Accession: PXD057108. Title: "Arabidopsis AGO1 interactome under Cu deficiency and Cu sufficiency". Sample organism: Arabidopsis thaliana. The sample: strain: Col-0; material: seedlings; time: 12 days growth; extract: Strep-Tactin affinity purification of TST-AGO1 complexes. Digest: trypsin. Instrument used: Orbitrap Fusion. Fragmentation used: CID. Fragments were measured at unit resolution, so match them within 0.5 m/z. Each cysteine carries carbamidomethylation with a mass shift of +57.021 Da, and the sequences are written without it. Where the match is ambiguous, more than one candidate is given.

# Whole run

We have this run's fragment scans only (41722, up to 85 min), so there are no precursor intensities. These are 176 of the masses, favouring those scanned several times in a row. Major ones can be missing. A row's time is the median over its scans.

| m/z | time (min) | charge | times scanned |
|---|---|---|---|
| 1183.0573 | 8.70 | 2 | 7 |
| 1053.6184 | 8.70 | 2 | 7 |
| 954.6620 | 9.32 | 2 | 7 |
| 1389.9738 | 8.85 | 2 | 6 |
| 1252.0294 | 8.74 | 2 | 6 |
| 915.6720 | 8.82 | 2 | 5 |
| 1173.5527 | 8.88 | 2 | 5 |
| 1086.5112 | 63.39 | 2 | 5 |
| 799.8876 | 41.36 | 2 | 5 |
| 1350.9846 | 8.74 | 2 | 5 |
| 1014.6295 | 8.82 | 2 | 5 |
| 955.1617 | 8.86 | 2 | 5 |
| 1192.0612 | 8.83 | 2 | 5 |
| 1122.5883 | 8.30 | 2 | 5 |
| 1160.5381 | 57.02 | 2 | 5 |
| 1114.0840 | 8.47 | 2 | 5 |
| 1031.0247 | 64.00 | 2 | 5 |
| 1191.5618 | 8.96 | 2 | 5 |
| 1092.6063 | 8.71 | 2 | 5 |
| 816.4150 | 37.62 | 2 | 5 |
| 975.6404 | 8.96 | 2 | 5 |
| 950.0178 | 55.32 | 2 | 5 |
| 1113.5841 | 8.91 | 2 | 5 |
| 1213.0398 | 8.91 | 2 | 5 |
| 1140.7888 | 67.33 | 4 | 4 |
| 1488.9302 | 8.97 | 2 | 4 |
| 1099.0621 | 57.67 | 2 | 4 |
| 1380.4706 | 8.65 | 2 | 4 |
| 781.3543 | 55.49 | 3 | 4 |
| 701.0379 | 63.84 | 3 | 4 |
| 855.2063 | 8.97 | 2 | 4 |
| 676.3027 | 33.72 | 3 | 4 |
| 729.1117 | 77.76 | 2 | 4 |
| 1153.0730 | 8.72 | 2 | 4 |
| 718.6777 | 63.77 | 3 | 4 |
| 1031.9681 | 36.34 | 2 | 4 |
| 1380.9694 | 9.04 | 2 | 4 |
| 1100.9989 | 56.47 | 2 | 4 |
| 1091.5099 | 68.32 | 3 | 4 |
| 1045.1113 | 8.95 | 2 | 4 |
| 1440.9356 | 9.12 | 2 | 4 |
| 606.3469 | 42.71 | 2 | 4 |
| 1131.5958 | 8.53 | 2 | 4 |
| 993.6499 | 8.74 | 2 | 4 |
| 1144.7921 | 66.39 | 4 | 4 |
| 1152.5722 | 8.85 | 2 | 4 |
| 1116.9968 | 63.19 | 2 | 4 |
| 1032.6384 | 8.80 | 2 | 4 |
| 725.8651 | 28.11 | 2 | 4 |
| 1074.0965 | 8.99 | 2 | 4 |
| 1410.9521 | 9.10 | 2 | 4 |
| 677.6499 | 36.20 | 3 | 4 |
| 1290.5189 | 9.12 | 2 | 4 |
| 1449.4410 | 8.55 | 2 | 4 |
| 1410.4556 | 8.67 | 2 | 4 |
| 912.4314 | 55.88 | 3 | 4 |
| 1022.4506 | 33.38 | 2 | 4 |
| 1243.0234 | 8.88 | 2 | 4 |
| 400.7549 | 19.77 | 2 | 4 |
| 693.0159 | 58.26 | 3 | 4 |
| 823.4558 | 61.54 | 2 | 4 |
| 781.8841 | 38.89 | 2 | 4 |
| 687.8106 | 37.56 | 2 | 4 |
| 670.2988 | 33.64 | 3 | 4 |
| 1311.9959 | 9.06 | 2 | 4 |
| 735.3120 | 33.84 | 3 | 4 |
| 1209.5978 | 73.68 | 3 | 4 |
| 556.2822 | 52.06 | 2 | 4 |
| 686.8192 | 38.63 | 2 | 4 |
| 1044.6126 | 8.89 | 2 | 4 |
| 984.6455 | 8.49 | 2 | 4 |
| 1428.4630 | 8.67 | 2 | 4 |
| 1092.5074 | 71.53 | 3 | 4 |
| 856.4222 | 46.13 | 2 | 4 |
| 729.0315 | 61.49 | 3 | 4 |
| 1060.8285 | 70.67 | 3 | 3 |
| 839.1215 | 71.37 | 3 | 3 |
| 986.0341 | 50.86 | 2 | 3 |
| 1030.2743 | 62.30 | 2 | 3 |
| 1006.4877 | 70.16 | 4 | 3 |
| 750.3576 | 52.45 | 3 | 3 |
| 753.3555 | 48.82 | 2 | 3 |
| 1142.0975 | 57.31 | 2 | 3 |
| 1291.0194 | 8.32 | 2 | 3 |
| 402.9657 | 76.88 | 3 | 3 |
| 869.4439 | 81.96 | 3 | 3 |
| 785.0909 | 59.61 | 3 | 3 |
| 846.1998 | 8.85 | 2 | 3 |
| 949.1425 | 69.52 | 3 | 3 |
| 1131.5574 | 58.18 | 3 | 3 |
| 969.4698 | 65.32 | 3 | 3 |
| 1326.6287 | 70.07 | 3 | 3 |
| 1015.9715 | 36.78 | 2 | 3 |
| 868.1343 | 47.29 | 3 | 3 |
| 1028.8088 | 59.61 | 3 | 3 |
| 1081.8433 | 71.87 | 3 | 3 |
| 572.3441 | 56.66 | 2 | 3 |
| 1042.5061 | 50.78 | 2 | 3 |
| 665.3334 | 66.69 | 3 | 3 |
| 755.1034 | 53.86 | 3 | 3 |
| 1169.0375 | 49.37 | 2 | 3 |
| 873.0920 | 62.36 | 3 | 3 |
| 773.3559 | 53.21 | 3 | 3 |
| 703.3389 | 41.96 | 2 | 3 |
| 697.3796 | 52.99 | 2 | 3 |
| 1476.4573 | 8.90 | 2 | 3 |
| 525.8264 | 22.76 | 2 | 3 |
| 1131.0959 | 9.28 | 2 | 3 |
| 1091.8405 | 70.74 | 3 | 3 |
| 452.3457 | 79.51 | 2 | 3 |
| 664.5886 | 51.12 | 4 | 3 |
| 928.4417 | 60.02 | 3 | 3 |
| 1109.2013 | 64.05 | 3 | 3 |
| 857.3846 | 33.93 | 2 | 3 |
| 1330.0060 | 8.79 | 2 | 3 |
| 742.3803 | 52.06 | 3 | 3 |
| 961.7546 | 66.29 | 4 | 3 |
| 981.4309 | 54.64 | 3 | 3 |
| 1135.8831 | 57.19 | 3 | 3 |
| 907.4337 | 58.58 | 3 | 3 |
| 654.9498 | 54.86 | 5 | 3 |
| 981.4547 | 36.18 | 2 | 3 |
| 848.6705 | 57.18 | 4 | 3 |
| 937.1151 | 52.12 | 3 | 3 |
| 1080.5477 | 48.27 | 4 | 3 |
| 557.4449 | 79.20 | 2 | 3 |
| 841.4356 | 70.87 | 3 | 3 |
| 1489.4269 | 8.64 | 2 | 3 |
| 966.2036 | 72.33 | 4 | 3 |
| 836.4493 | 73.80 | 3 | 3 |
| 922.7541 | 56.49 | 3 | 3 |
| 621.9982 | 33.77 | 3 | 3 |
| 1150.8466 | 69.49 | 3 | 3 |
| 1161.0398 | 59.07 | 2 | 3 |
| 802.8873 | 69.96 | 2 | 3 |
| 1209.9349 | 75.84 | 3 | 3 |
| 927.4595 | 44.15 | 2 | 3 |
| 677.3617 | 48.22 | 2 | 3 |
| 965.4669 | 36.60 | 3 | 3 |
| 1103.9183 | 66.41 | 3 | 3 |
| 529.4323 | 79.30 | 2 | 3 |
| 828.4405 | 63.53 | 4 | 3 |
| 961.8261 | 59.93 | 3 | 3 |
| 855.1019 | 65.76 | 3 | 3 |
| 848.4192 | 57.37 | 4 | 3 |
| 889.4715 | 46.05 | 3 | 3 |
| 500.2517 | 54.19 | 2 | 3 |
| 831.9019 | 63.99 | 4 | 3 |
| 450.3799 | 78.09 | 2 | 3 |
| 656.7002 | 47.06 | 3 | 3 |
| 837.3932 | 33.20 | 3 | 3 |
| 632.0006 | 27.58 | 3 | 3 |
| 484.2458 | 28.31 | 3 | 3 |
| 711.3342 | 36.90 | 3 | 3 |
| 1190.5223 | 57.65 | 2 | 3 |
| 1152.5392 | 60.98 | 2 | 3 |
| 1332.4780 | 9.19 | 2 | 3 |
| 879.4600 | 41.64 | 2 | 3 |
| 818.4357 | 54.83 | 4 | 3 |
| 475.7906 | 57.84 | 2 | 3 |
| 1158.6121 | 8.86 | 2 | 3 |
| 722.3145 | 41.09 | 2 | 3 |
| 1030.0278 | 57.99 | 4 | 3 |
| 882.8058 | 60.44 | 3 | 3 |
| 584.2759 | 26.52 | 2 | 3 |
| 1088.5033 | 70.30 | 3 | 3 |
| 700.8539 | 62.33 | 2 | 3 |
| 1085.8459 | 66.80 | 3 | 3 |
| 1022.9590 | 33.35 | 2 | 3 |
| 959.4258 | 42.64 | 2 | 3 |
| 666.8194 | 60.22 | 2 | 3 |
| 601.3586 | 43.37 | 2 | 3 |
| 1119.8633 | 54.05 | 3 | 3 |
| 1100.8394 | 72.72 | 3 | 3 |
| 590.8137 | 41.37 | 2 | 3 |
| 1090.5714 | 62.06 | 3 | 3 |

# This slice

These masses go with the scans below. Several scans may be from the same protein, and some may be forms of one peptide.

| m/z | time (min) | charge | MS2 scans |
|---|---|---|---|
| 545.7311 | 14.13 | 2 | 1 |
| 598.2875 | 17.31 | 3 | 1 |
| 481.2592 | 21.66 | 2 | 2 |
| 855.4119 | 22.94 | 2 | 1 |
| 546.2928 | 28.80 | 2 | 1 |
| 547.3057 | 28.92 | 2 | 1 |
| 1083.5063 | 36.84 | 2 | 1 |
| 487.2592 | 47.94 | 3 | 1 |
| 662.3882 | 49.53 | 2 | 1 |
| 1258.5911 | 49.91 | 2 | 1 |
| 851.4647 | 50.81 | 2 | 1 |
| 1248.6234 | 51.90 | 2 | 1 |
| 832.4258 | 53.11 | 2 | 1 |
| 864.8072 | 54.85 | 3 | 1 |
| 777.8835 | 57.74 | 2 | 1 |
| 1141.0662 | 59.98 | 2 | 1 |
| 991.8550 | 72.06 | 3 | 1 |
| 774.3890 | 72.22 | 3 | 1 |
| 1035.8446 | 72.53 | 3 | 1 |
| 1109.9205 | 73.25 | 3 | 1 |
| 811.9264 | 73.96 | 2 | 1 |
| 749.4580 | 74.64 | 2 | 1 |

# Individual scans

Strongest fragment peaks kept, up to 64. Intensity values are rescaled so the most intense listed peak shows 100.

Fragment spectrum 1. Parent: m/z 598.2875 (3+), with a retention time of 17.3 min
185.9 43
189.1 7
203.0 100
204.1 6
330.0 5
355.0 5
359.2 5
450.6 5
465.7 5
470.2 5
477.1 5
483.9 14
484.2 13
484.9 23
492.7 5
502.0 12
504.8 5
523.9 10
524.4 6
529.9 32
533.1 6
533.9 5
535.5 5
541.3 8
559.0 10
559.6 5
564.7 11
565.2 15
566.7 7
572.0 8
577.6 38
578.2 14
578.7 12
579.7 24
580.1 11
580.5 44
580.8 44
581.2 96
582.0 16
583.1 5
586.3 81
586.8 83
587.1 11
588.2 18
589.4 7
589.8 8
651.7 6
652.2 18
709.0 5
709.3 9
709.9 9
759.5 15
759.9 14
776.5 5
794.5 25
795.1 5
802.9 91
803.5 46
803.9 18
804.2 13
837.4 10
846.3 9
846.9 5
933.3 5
Match: TSSTNGEDQKQSQNLR (confidence 99%)
Source protein: Caffeoyl-CoA O-methyltransferase 1 (CCOAOMT1, O49499)
Fragment matches: 189.1 (b2), 359.2 (b4-H2O), 559.0 (y9++), 564.7 (y15+++), 579.7 (b11-H2O++), 652.2 (y11++), 709.3 (y12++), 759.5 (y13++), 802.9 (y14++), 837.4 (y15-H2O++), 846.3 (y15++)

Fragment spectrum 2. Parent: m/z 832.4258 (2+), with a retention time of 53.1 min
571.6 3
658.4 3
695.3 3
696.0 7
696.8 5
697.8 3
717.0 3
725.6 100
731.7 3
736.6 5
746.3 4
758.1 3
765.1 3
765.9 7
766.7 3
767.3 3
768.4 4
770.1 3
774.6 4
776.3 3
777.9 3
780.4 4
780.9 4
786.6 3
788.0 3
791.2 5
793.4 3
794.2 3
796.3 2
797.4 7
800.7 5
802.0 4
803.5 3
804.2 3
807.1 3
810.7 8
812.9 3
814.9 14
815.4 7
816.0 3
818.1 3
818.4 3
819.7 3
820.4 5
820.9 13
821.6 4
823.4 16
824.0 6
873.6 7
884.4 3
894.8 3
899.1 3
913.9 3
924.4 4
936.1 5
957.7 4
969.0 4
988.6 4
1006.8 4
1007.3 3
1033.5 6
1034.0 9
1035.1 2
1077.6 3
Match: LTPQFGFSQSPIGER (confidence 95%)
Source protein: Afadin/alpha-actinin-binding protein (At2g18876, Q8GW47)
Fragment matches: 658.4 (y6), 725.6 (y13++), 823.4 (p-H2O++), 873.6 (y8), 988.6 (b9-H2O)

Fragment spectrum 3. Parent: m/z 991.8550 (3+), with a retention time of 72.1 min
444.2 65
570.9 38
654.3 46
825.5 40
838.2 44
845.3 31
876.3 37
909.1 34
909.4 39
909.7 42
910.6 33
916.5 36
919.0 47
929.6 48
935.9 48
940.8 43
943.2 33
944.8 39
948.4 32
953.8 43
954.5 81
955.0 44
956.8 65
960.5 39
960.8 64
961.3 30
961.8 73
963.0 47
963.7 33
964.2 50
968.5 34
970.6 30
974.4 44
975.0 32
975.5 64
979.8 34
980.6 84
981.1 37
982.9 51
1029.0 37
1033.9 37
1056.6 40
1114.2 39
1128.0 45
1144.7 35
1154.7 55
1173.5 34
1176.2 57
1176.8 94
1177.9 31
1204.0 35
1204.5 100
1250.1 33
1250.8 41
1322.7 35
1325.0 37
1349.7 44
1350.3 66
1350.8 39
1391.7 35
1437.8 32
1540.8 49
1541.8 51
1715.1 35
Match: IFLAVFFWM[+15.9949]FLFFWVTVTDGTGKGK (confidence 50%); else FKAEFPIFDKVDVNGPSTAPIYEFLK isolated at M+1 (confidence 10%)
The evidence is split between these peptides.
Source protein: Transmembrane protein (At3g15780, Q9LW01), if the peptide is right
Fragment matches (best match): 956.8 (b14++), 963.7 (y10), 975.5 (y17++), 1056.6 (b16++)

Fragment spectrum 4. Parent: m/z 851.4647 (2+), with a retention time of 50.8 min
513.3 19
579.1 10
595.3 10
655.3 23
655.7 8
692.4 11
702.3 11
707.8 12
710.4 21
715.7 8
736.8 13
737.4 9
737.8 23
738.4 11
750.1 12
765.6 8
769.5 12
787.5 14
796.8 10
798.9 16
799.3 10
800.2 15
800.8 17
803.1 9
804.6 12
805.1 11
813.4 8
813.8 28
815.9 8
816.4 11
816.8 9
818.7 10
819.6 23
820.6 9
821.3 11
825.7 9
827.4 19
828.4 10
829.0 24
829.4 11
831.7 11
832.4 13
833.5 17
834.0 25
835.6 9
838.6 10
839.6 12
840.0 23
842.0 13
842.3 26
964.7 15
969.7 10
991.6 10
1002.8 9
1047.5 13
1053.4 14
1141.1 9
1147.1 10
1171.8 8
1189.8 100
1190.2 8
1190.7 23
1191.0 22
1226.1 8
Match: GNVLEPEGTIEIKFR (confidence 90%)
Source protein: Acetyl-CoA carboxylase 1 (ACC1, Q38970)
Fragment matches: 513.3 (b5), 692.4 (y5), 1189.8 (y10)

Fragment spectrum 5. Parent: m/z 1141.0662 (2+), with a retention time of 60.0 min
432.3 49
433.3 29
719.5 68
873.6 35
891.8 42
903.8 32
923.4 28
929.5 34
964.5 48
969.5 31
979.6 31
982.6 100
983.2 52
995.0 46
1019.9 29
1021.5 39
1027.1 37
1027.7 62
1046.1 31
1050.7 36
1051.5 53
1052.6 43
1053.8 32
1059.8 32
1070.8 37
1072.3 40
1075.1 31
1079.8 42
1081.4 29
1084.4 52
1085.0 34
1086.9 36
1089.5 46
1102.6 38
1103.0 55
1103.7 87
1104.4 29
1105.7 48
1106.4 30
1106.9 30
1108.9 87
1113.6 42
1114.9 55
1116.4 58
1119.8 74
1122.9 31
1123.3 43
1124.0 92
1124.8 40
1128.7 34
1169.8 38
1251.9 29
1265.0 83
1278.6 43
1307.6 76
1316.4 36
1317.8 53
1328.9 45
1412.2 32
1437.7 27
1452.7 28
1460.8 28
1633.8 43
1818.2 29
Match: FVAFPIEAVQQSNMASEPTSK (confidence 90%)
Source protein: Nuclear pore complex protein NUP1 (NUP1, Q9CAF4)
Fragment matches: 432.3 (y4), 964.5 (y9), 982.6 (y18++), 1051.5 (y10), 1052.6 (y10 13C), 1102.6 (b10), 1307.6 (y12), 1317.8 (b12), 1460.8 (y14-NH3), 1633.8 (b15)

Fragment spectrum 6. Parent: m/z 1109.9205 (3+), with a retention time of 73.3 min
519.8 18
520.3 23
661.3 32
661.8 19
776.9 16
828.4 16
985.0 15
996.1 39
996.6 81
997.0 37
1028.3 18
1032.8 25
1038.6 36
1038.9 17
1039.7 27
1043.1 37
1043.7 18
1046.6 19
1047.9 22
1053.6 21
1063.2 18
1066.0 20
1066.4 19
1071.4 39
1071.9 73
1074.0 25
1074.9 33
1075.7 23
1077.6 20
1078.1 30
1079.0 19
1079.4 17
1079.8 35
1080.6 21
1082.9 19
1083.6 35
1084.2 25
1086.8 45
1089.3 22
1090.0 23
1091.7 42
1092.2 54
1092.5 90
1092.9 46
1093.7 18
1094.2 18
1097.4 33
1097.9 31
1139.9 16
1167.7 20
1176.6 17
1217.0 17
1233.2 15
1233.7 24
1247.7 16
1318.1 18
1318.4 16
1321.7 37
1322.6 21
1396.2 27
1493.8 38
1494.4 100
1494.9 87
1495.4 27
Match: LGGIPVGVVAVETQTVMQ[+0.9840]IIPADPGQLDSHER (confidence 25%); else LGGIPVGVVAVETQ[+0.9840]TVMQIIPADPGQLDSHER (confidence 15%); else LGGIPVGVVAVETQTVMQIIPADPGQLDSHER isolated at M+1 (confidence 15%)
Source protein: Acetyl-CoA carboxylase 1 (ACC1, Q38970), if the peptide is right
Fragment matches (best match): 996.6 (y28+++), 1038.6 (y9), 1043.7 (b21-H2O++), 1053.6 (y30+++), 1079.4 (b22-H2O++), 1091.7 (b12), 1233.2 (y22++), 1318.1 (y24++), 1321.7 (y12), 1322.6 (y12 13C), 1396.2 (y26++), 1494.4 (y28++)

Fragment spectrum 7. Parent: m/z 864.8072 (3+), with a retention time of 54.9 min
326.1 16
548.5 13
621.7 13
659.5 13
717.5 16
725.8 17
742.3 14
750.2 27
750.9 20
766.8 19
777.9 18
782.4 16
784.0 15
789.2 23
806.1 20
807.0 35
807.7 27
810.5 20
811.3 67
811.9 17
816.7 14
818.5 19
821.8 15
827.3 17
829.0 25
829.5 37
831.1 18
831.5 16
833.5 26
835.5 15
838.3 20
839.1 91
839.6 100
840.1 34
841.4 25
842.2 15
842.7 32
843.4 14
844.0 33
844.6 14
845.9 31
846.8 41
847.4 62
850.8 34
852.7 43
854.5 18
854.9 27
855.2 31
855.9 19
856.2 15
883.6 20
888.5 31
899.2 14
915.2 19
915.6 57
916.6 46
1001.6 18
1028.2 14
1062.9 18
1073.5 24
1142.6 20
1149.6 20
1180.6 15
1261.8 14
Match: IKLAHYQIQQILNLPEENPSSR isolated at M+1 (confidence 85%)
Source protein: hypothetical protein (AT9943_LOCUS2237, A0A7G2DZJ6)
Fragment matches: 548.5 (b9++), 725.8 (b12++), 782.4 (b13++), 818.5 (y7), 839.1 (b14++), 854.5 (b7), 915.6 (y8), 1073.5 (b18++), 1142.6 (y10)

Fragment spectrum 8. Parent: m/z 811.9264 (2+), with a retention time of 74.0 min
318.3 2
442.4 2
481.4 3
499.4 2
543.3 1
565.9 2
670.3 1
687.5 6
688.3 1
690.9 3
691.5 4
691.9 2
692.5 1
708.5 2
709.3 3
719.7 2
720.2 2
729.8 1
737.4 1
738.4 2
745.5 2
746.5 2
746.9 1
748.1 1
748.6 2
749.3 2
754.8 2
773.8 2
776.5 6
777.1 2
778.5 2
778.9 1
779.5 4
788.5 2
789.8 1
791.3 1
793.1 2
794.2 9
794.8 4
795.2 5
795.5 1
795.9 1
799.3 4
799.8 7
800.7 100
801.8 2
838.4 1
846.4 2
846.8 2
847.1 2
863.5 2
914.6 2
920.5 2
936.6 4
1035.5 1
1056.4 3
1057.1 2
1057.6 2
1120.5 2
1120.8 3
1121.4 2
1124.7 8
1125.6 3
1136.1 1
Match: AYTYPINIQELANL (confidence 90%)
Source protein: GDSL esterase/lipase At1g33811 (At1g33811, Q8L5Z1)
Fragment matches: 481.4 (b4-H2O), 499.4 (b4), 687.5 (y6), 688.3 (y6 13C), 691.5 (b6-H2O), 709.3 (b6), 800.7 (y7), 801.8 (y7 13C), 936.6 (b8), 1124.7 (y10), 1125.6 (y10 13C)

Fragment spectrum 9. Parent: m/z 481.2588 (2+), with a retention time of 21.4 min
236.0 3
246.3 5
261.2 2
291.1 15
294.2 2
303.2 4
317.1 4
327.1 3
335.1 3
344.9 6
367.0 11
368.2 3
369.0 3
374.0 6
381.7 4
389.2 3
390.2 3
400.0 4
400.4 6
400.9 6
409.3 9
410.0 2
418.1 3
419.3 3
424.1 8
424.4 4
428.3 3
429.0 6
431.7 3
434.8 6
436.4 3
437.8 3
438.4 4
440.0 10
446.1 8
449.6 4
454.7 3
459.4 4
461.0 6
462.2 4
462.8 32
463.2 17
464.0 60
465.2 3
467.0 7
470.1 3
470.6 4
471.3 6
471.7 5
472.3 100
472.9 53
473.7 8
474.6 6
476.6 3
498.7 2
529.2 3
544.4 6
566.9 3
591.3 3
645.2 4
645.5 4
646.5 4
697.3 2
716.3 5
Match: SGTATAGLQR (confidence 99%)
Source protein: YTH domain-containing family protein (Q9LNG4)
Fragment matches: 303.2 (y2), 317.1 (b4), 409.3 (y8++), 418.1 (b5), 471.3 (b6-H2O), 472.3 (p-H2O++), 544.4 (y5), 716.3 (y7)

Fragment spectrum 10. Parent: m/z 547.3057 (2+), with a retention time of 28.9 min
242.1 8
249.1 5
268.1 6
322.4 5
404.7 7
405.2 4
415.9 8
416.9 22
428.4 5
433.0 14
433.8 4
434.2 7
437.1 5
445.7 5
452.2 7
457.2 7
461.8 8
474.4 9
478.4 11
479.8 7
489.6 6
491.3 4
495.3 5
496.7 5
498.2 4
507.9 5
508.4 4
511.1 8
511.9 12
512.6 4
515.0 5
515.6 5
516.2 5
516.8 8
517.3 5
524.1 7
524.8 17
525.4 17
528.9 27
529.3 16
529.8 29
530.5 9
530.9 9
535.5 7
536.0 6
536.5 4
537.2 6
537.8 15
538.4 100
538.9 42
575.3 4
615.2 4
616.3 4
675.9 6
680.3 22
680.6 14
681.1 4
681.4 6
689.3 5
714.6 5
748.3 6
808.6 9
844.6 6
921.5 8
Match: ATLKSDGVFR (confidence 85%)
Source protein: Photosystem II CP47 reaction center protein (psbB, P56777)
Fragment matches: 322.4 (y2), 478.4 (y4), 511.9 (y9++), 538.4 (p-H2O++), 575.3 (y5-H2O), 616.3 (b6), 680.3 (y6), 808.6 (y7), 921.5 (y8)

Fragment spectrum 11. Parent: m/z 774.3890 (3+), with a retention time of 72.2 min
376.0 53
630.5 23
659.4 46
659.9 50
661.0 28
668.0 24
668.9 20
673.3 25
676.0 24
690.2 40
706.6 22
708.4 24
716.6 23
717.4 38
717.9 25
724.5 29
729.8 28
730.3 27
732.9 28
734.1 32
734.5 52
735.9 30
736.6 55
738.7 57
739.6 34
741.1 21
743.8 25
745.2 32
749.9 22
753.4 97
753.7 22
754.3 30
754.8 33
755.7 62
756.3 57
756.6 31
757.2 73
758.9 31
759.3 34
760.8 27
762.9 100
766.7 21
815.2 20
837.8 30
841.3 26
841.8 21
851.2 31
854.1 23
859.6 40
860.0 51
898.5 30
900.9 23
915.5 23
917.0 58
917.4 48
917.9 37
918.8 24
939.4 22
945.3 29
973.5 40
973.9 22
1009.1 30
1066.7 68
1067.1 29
Match: [+42.0106]-M[+15.9949]DAIDSVVDPLRDFAKDSIR (confidence 90%)
Source protein: Protein transport protein Sec61 subunit gamma-1 (SEC61G1, P0DI74)
Fragment matches: 376.0 (b3), 659.4 (y11++), 673.3 (b6-H2O or y18+++), 717.4 (y12++), 743.8 (b13++), 766.7 (y13++), 859.6 (y15++), 917.4 (y16++), 973.5 (y17++), 1066.7 (y19++)

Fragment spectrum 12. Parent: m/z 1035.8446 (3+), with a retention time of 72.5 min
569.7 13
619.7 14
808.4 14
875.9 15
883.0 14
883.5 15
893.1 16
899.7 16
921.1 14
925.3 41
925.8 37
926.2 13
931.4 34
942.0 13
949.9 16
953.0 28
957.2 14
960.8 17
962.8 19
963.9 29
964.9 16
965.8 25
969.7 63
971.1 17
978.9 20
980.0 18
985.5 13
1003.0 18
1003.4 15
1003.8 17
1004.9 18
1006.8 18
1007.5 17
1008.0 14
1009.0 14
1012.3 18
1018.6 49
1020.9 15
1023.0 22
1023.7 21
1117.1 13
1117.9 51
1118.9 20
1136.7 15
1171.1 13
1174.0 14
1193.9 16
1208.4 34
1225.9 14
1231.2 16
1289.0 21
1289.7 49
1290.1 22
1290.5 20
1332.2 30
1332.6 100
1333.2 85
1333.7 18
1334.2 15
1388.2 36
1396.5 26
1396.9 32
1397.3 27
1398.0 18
Match: SLLQSDDLYQYILETSVYPREPESMK isolated at M+1 (confidence 50%); else SLLQSDDLYQ[+0.9840]YILETSVYPREPESMK (confidence 10%)
The 1 Da shift has two readings: isotope or deamidation.
Source protein: Caffeoyl-CoA O-methyltransferase 1 (CCOAOMT1, O49499), if the peptide is right
Fragment matches (best match): 931.4 (y23+++), 1117.1 (y18++), 1136.7 (y9), 1174.0 (y19++), 1231.2 (y20++), 1332.2 (y22++), 1396.5 (y23++)

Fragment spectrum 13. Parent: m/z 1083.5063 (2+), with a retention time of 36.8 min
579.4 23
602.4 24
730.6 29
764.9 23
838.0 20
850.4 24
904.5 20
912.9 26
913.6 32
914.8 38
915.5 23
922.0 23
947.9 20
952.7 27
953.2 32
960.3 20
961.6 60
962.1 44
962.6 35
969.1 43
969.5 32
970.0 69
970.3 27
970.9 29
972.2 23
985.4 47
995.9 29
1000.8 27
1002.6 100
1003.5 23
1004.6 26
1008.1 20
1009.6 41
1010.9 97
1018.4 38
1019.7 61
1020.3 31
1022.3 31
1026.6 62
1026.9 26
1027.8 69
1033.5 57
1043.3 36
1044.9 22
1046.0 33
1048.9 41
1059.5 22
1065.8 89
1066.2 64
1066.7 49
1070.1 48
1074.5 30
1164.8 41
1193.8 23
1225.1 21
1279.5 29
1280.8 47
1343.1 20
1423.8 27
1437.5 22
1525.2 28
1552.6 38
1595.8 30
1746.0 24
Match: EDEERLDDVGYDDVGGVRK (confidence 90%)
Source protein: Cell division control protein 48 homolog A (CDC48A, P54609)
Fragment matches: 730.6 (y7), 952.7 (y17-H2O++), 961.6 (y17++), 1002.6 (b8), 1003.5 (b8 13C), 1065.8 (y10), 1074.5 (p-H2O++), 1164.8 (y11)

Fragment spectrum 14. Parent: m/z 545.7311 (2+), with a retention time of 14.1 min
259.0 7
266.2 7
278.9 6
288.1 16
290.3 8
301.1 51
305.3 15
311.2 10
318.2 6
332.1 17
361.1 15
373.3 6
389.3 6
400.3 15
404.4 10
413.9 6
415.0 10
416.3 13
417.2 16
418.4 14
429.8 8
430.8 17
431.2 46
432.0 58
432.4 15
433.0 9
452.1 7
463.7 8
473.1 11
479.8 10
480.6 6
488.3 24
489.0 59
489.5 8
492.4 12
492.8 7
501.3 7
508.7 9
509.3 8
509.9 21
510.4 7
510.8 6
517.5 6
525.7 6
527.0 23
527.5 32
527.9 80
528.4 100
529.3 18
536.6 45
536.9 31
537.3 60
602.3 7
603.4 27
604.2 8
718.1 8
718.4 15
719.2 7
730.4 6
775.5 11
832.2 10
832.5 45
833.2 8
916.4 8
Match: GGGSGGDGGGAADR (confidence 99%)
Source protein: Cell division control protein 48 homolog A (CDC48A, P54609)
Fragment matches: 288.1 (a5), 290.3 (y2), 361.1 (y3), 373.3 (b6), 488.3 (b7), 489.0 (y12++), 536.6 (p-H2O++), 602.3 (b9), 603.4 (y7), 604.2 (y7 13C), 718.4 (y8), 730.4 (b11), 775.5 (y9), 832.5 (y10), 916.4 (b13)

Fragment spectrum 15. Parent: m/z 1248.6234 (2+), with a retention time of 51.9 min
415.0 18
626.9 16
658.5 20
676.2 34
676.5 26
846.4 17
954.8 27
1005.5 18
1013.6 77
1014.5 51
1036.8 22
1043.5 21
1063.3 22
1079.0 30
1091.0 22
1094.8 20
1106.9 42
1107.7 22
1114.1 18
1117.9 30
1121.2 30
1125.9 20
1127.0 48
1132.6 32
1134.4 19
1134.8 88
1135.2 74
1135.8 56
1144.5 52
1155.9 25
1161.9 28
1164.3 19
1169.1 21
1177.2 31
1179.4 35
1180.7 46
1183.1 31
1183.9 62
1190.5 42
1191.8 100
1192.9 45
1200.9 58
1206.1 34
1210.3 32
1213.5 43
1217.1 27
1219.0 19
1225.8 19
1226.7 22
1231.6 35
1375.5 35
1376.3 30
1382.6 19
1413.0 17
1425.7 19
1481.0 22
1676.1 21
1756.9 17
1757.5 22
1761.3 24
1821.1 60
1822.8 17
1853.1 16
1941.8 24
Match: LVVDEAINDDNSVVSLHPATMEK (confidence 90%)
Source protein: Cell division control protein 48 homolog A (CDC48A, P54609)
Fragment matches: 658.5 (y6-H2O), 676.2 (y6), 1013.6 (y9), 1014.5 (y9 13C), 1094.8 (y10-H2O), 1180.7 (b11-H2O), 1413.0 (y13), 1756.9 (y16), 1821.1 (b17), 1853.1 (y17-NH3)

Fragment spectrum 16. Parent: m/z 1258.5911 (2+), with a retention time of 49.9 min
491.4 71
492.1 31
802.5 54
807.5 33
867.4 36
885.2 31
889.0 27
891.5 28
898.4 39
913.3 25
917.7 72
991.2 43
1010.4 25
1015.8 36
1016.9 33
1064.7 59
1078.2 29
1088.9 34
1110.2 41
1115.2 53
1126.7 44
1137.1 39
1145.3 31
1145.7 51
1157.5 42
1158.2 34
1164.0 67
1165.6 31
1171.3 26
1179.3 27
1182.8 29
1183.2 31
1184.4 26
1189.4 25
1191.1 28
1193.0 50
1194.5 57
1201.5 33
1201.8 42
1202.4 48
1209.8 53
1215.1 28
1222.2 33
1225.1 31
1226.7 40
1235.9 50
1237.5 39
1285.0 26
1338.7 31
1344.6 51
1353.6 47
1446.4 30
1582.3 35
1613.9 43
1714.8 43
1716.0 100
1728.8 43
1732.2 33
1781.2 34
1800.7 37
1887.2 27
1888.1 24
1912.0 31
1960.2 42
Match: unknown

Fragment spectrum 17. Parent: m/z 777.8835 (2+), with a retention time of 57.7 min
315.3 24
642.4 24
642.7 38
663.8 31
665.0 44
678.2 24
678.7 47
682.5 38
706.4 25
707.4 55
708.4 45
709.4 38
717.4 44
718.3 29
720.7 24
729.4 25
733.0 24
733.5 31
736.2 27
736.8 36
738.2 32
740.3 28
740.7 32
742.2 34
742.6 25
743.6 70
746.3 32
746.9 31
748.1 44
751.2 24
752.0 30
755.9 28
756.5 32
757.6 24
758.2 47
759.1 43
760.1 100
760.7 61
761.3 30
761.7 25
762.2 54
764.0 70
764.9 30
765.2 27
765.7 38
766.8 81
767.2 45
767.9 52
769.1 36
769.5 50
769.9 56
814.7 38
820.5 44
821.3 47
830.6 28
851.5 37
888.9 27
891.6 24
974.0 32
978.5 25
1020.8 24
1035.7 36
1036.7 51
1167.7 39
Match: DTGFVGSALSSNMIR (confidence 90%)
Source protein: Selenium-binding protein 1 (SBP1, O23264)
Fragment matches: 707.4 (y6), 720.7 (y14++), 820.5 (y7), 830.6 (b9-H2O), 891.6 (y8), 978.5 (y9), 1035.7 (y10)

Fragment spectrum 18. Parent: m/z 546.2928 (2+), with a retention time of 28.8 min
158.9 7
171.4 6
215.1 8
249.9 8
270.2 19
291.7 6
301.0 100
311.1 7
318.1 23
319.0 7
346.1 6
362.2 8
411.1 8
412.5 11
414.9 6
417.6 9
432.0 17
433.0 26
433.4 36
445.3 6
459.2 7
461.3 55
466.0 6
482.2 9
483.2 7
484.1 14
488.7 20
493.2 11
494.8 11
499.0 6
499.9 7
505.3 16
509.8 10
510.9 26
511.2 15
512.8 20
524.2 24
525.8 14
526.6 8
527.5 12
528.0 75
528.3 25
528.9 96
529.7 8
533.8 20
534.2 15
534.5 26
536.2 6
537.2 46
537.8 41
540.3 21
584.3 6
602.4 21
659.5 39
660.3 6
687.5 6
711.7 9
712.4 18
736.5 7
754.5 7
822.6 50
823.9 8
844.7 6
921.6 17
Match: AVVYGPEASAK (confidence 85%)
Source protein: Calmodulin-binding protein 60 B (CBP60B, Q9FKL6)
Fragment matches: 270.2 (b3), 433.4 (b4), 461.3 (y9++), 505.3 (y5), 510.9 (y10++), 537.2 (p-H2O++), 602.4 (y6), 659.5 (y7), 660.3 (y7 13C), 822.6 (y8), 921.6 (y9)

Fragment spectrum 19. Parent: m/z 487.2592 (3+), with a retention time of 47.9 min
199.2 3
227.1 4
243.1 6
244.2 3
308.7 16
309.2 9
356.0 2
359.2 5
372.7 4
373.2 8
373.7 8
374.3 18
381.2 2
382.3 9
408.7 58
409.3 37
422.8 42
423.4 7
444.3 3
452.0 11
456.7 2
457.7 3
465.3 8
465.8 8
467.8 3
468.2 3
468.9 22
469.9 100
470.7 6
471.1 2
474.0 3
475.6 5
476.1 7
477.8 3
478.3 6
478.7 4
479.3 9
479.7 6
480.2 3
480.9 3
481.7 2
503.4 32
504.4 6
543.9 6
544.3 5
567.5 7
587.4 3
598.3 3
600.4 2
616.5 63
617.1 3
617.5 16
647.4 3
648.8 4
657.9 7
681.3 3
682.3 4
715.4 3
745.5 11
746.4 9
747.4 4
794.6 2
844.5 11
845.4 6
Match: YYRDFVLELNK (confidence 99%)
Source protein: Caffeoyl-CoA O-methyltransferase 1 (CCOAOMT1, O49499)
Fragment matches: 308.7 (y5++), 374.3 (y3), 422.8 (b6++), 465.3 (b3-H2O), 479.3 (b7++), 503.4 (y4), 504.4 (y4 13C), 543.9 (b8++), 567.5 (y9++), 598.3 (b4), 600.4 (b9++), 616.5 (y5), 745.5 (b5), 844.5 (b6), 845.4 (b6 13C)

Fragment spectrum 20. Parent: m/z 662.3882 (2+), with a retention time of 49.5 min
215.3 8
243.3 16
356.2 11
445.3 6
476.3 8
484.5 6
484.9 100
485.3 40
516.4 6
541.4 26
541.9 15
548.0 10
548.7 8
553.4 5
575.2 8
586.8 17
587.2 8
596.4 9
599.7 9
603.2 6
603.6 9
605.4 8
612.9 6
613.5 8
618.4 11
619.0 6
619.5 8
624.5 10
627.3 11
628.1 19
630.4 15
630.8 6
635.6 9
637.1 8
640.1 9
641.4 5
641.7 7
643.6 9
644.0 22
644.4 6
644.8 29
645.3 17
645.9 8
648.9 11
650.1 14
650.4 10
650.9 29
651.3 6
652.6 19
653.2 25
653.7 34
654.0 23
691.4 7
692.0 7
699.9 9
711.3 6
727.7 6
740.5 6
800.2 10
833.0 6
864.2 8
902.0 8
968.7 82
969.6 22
Match: ELLPLQNAGLQK (confidence 90%)
Source protein: SEC12-like protein 1 (PHF1, Q8GYE0)
Fragment matches: 215.3 (a2), 243.3 (b2), 356.2 (b3), 445.3 (y4), 484.9 (y9++), 516.4 (y5), 541.4 (y10++), 613.5 (y6-NH3), 630.4 (y6), 653.7 (p-H2O++), 740.5 (y7-H2O), 968.7 (y9), 969.6 (y9 13C)

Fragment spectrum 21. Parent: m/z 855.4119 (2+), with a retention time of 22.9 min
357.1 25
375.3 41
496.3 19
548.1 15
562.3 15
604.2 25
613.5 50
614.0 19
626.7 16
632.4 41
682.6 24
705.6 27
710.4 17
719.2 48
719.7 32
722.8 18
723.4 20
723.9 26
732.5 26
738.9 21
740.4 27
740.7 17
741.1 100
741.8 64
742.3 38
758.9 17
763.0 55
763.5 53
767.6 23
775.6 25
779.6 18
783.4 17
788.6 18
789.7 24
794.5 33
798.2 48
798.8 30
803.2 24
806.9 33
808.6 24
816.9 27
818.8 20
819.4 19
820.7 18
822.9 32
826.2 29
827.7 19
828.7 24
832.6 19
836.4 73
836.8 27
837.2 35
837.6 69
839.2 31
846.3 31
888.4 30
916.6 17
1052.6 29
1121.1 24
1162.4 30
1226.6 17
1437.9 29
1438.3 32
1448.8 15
Match: ANSPDSSYQKQEISR (confidence 99%)
Source protein: Nuclear pore complex protein NUP1 (NUP1, Q9CAF4)
Fragment matches: 375.3 (y3), 613.5 (y10++), 632.4 (y5), 719.2 (y12++), 763.0 (y13++), 846.3 (p-H2O++), 888.4 (y7), 1437.9 (y12), 1448.8 (b13)

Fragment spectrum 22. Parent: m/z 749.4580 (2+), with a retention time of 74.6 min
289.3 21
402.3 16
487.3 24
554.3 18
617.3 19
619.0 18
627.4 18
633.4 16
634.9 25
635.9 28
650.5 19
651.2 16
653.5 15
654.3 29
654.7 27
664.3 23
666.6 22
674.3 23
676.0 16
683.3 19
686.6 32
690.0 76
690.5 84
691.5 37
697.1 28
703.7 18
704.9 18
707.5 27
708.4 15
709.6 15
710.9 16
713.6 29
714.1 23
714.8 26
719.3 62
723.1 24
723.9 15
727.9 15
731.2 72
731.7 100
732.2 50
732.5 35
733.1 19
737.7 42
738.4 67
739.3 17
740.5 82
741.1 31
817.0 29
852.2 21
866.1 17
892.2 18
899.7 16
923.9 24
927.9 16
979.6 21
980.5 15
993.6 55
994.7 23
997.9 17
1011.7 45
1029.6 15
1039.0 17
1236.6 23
Match: LIFIPINNIIVGAT (confidence 60%)
Source protein: Protein transport protein Sec61 subunit gamma-1 (SEC61G1, P0DI74), if the peptide is right
Fragment matches: 487.3 (b4), 740.5 (p-H2O++), 1011.7 (y10)

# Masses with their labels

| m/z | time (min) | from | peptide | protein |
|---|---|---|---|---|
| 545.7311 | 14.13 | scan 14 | GGGSGGDGGGAADR | CDC48A |
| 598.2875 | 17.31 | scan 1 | TSSTNGEDQKQSQNLR | CCOAOMT1 |
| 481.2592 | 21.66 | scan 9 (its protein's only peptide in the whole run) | SGTATAGLQR | YTH domain-containing family protein (Q9LNG4) (rests on one peptide) |
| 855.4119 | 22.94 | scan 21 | ANSPDSSYQKQEISR | NUP1 |
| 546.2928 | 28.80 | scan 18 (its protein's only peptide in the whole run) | AVVYGPEASAK | CBP60B (rests on one peptide) |
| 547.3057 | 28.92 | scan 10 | ATLKSDGVFR | psbB |
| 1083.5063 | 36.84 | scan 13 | EDEERLDDVGYDDVGGVRK | CDC48A |
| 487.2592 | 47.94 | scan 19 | YYRDFVLELNK | CCOAOMT1 |
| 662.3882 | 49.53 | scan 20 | ELLPLQNAGLQK | PHF1 |
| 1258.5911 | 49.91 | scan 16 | unassigned | - |
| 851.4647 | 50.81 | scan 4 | GNVLEPEGTIEIKFR | ACC1 |
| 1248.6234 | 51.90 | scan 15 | LVVDEAINDDNSVVSLHPATMEK | CDC48A |
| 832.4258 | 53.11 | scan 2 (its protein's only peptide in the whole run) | LTPQFGFSQSPIGER | Afadin/alpha-actinin-binding protein (Q8GW47) (rests on one peptide) |
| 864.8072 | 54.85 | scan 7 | IKLAHYQIQQILNLPEENPSSR isolated at M+1 | hypothetical protein (A0A7G2DZJ6) |
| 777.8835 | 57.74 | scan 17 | DTGFVGSALSSNMIR | SBP1 |
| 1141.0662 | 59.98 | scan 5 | FVAFPIEAVQQSNMASEPTSK | NUP1 |
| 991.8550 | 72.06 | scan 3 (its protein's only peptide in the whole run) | IFLAVFFWM[+15.9949]FLFFWVTVTDGTGKGK (only a guess) | Transmembrane protein (Q9LW01), if the peptide is right (rests on one peptide) |
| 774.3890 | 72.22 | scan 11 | [+42.0106]-M[+15.9949]DAIDSVVDPLRDFAKDSIR | SEC61G1 |
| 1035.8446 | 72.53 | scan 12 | SLLQSDDLYQYILETSVYPREPESMK isolated at M+1 (only a guess) | CCOAOMT1, if the peptide is right |
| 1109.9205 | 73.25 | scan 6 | LGGIPVGVVAVETQTVMQ[+0.9840]IIPADPGQLDSHER (only a guess) | ACC1, if the peptide is right |
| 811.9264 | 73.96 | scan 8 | AYTYPINIQELANL | At1g33811 |
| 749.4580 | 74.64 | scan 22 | LIFIPINNIIVGAT (uncertain) | SEC61G1, if the peptide is right |

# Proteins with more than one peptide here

- Scans 1 and 19: 2 peptides of Caffeoyl-CoA O-methyltransferase 1 (CCOAOMT1, O49499). These scans cover residues 11-26 and 223-233 of its 259 residues. Scan 12 may belong here too.
- Scans 5 and 21: 2 peptides of Nuclear pore complex protein NUP1 (NUP1, Q9CAF4). These scans cover residues 475-489 and 624-644 of its 1309 residues.
- Scans 13, 14 and 15: 3 peptides of Cell division control protein 48 homolog A (CDC48A, P54609). These scans cover residues 30-52, 196-214 and 590-603 of its 809 residues.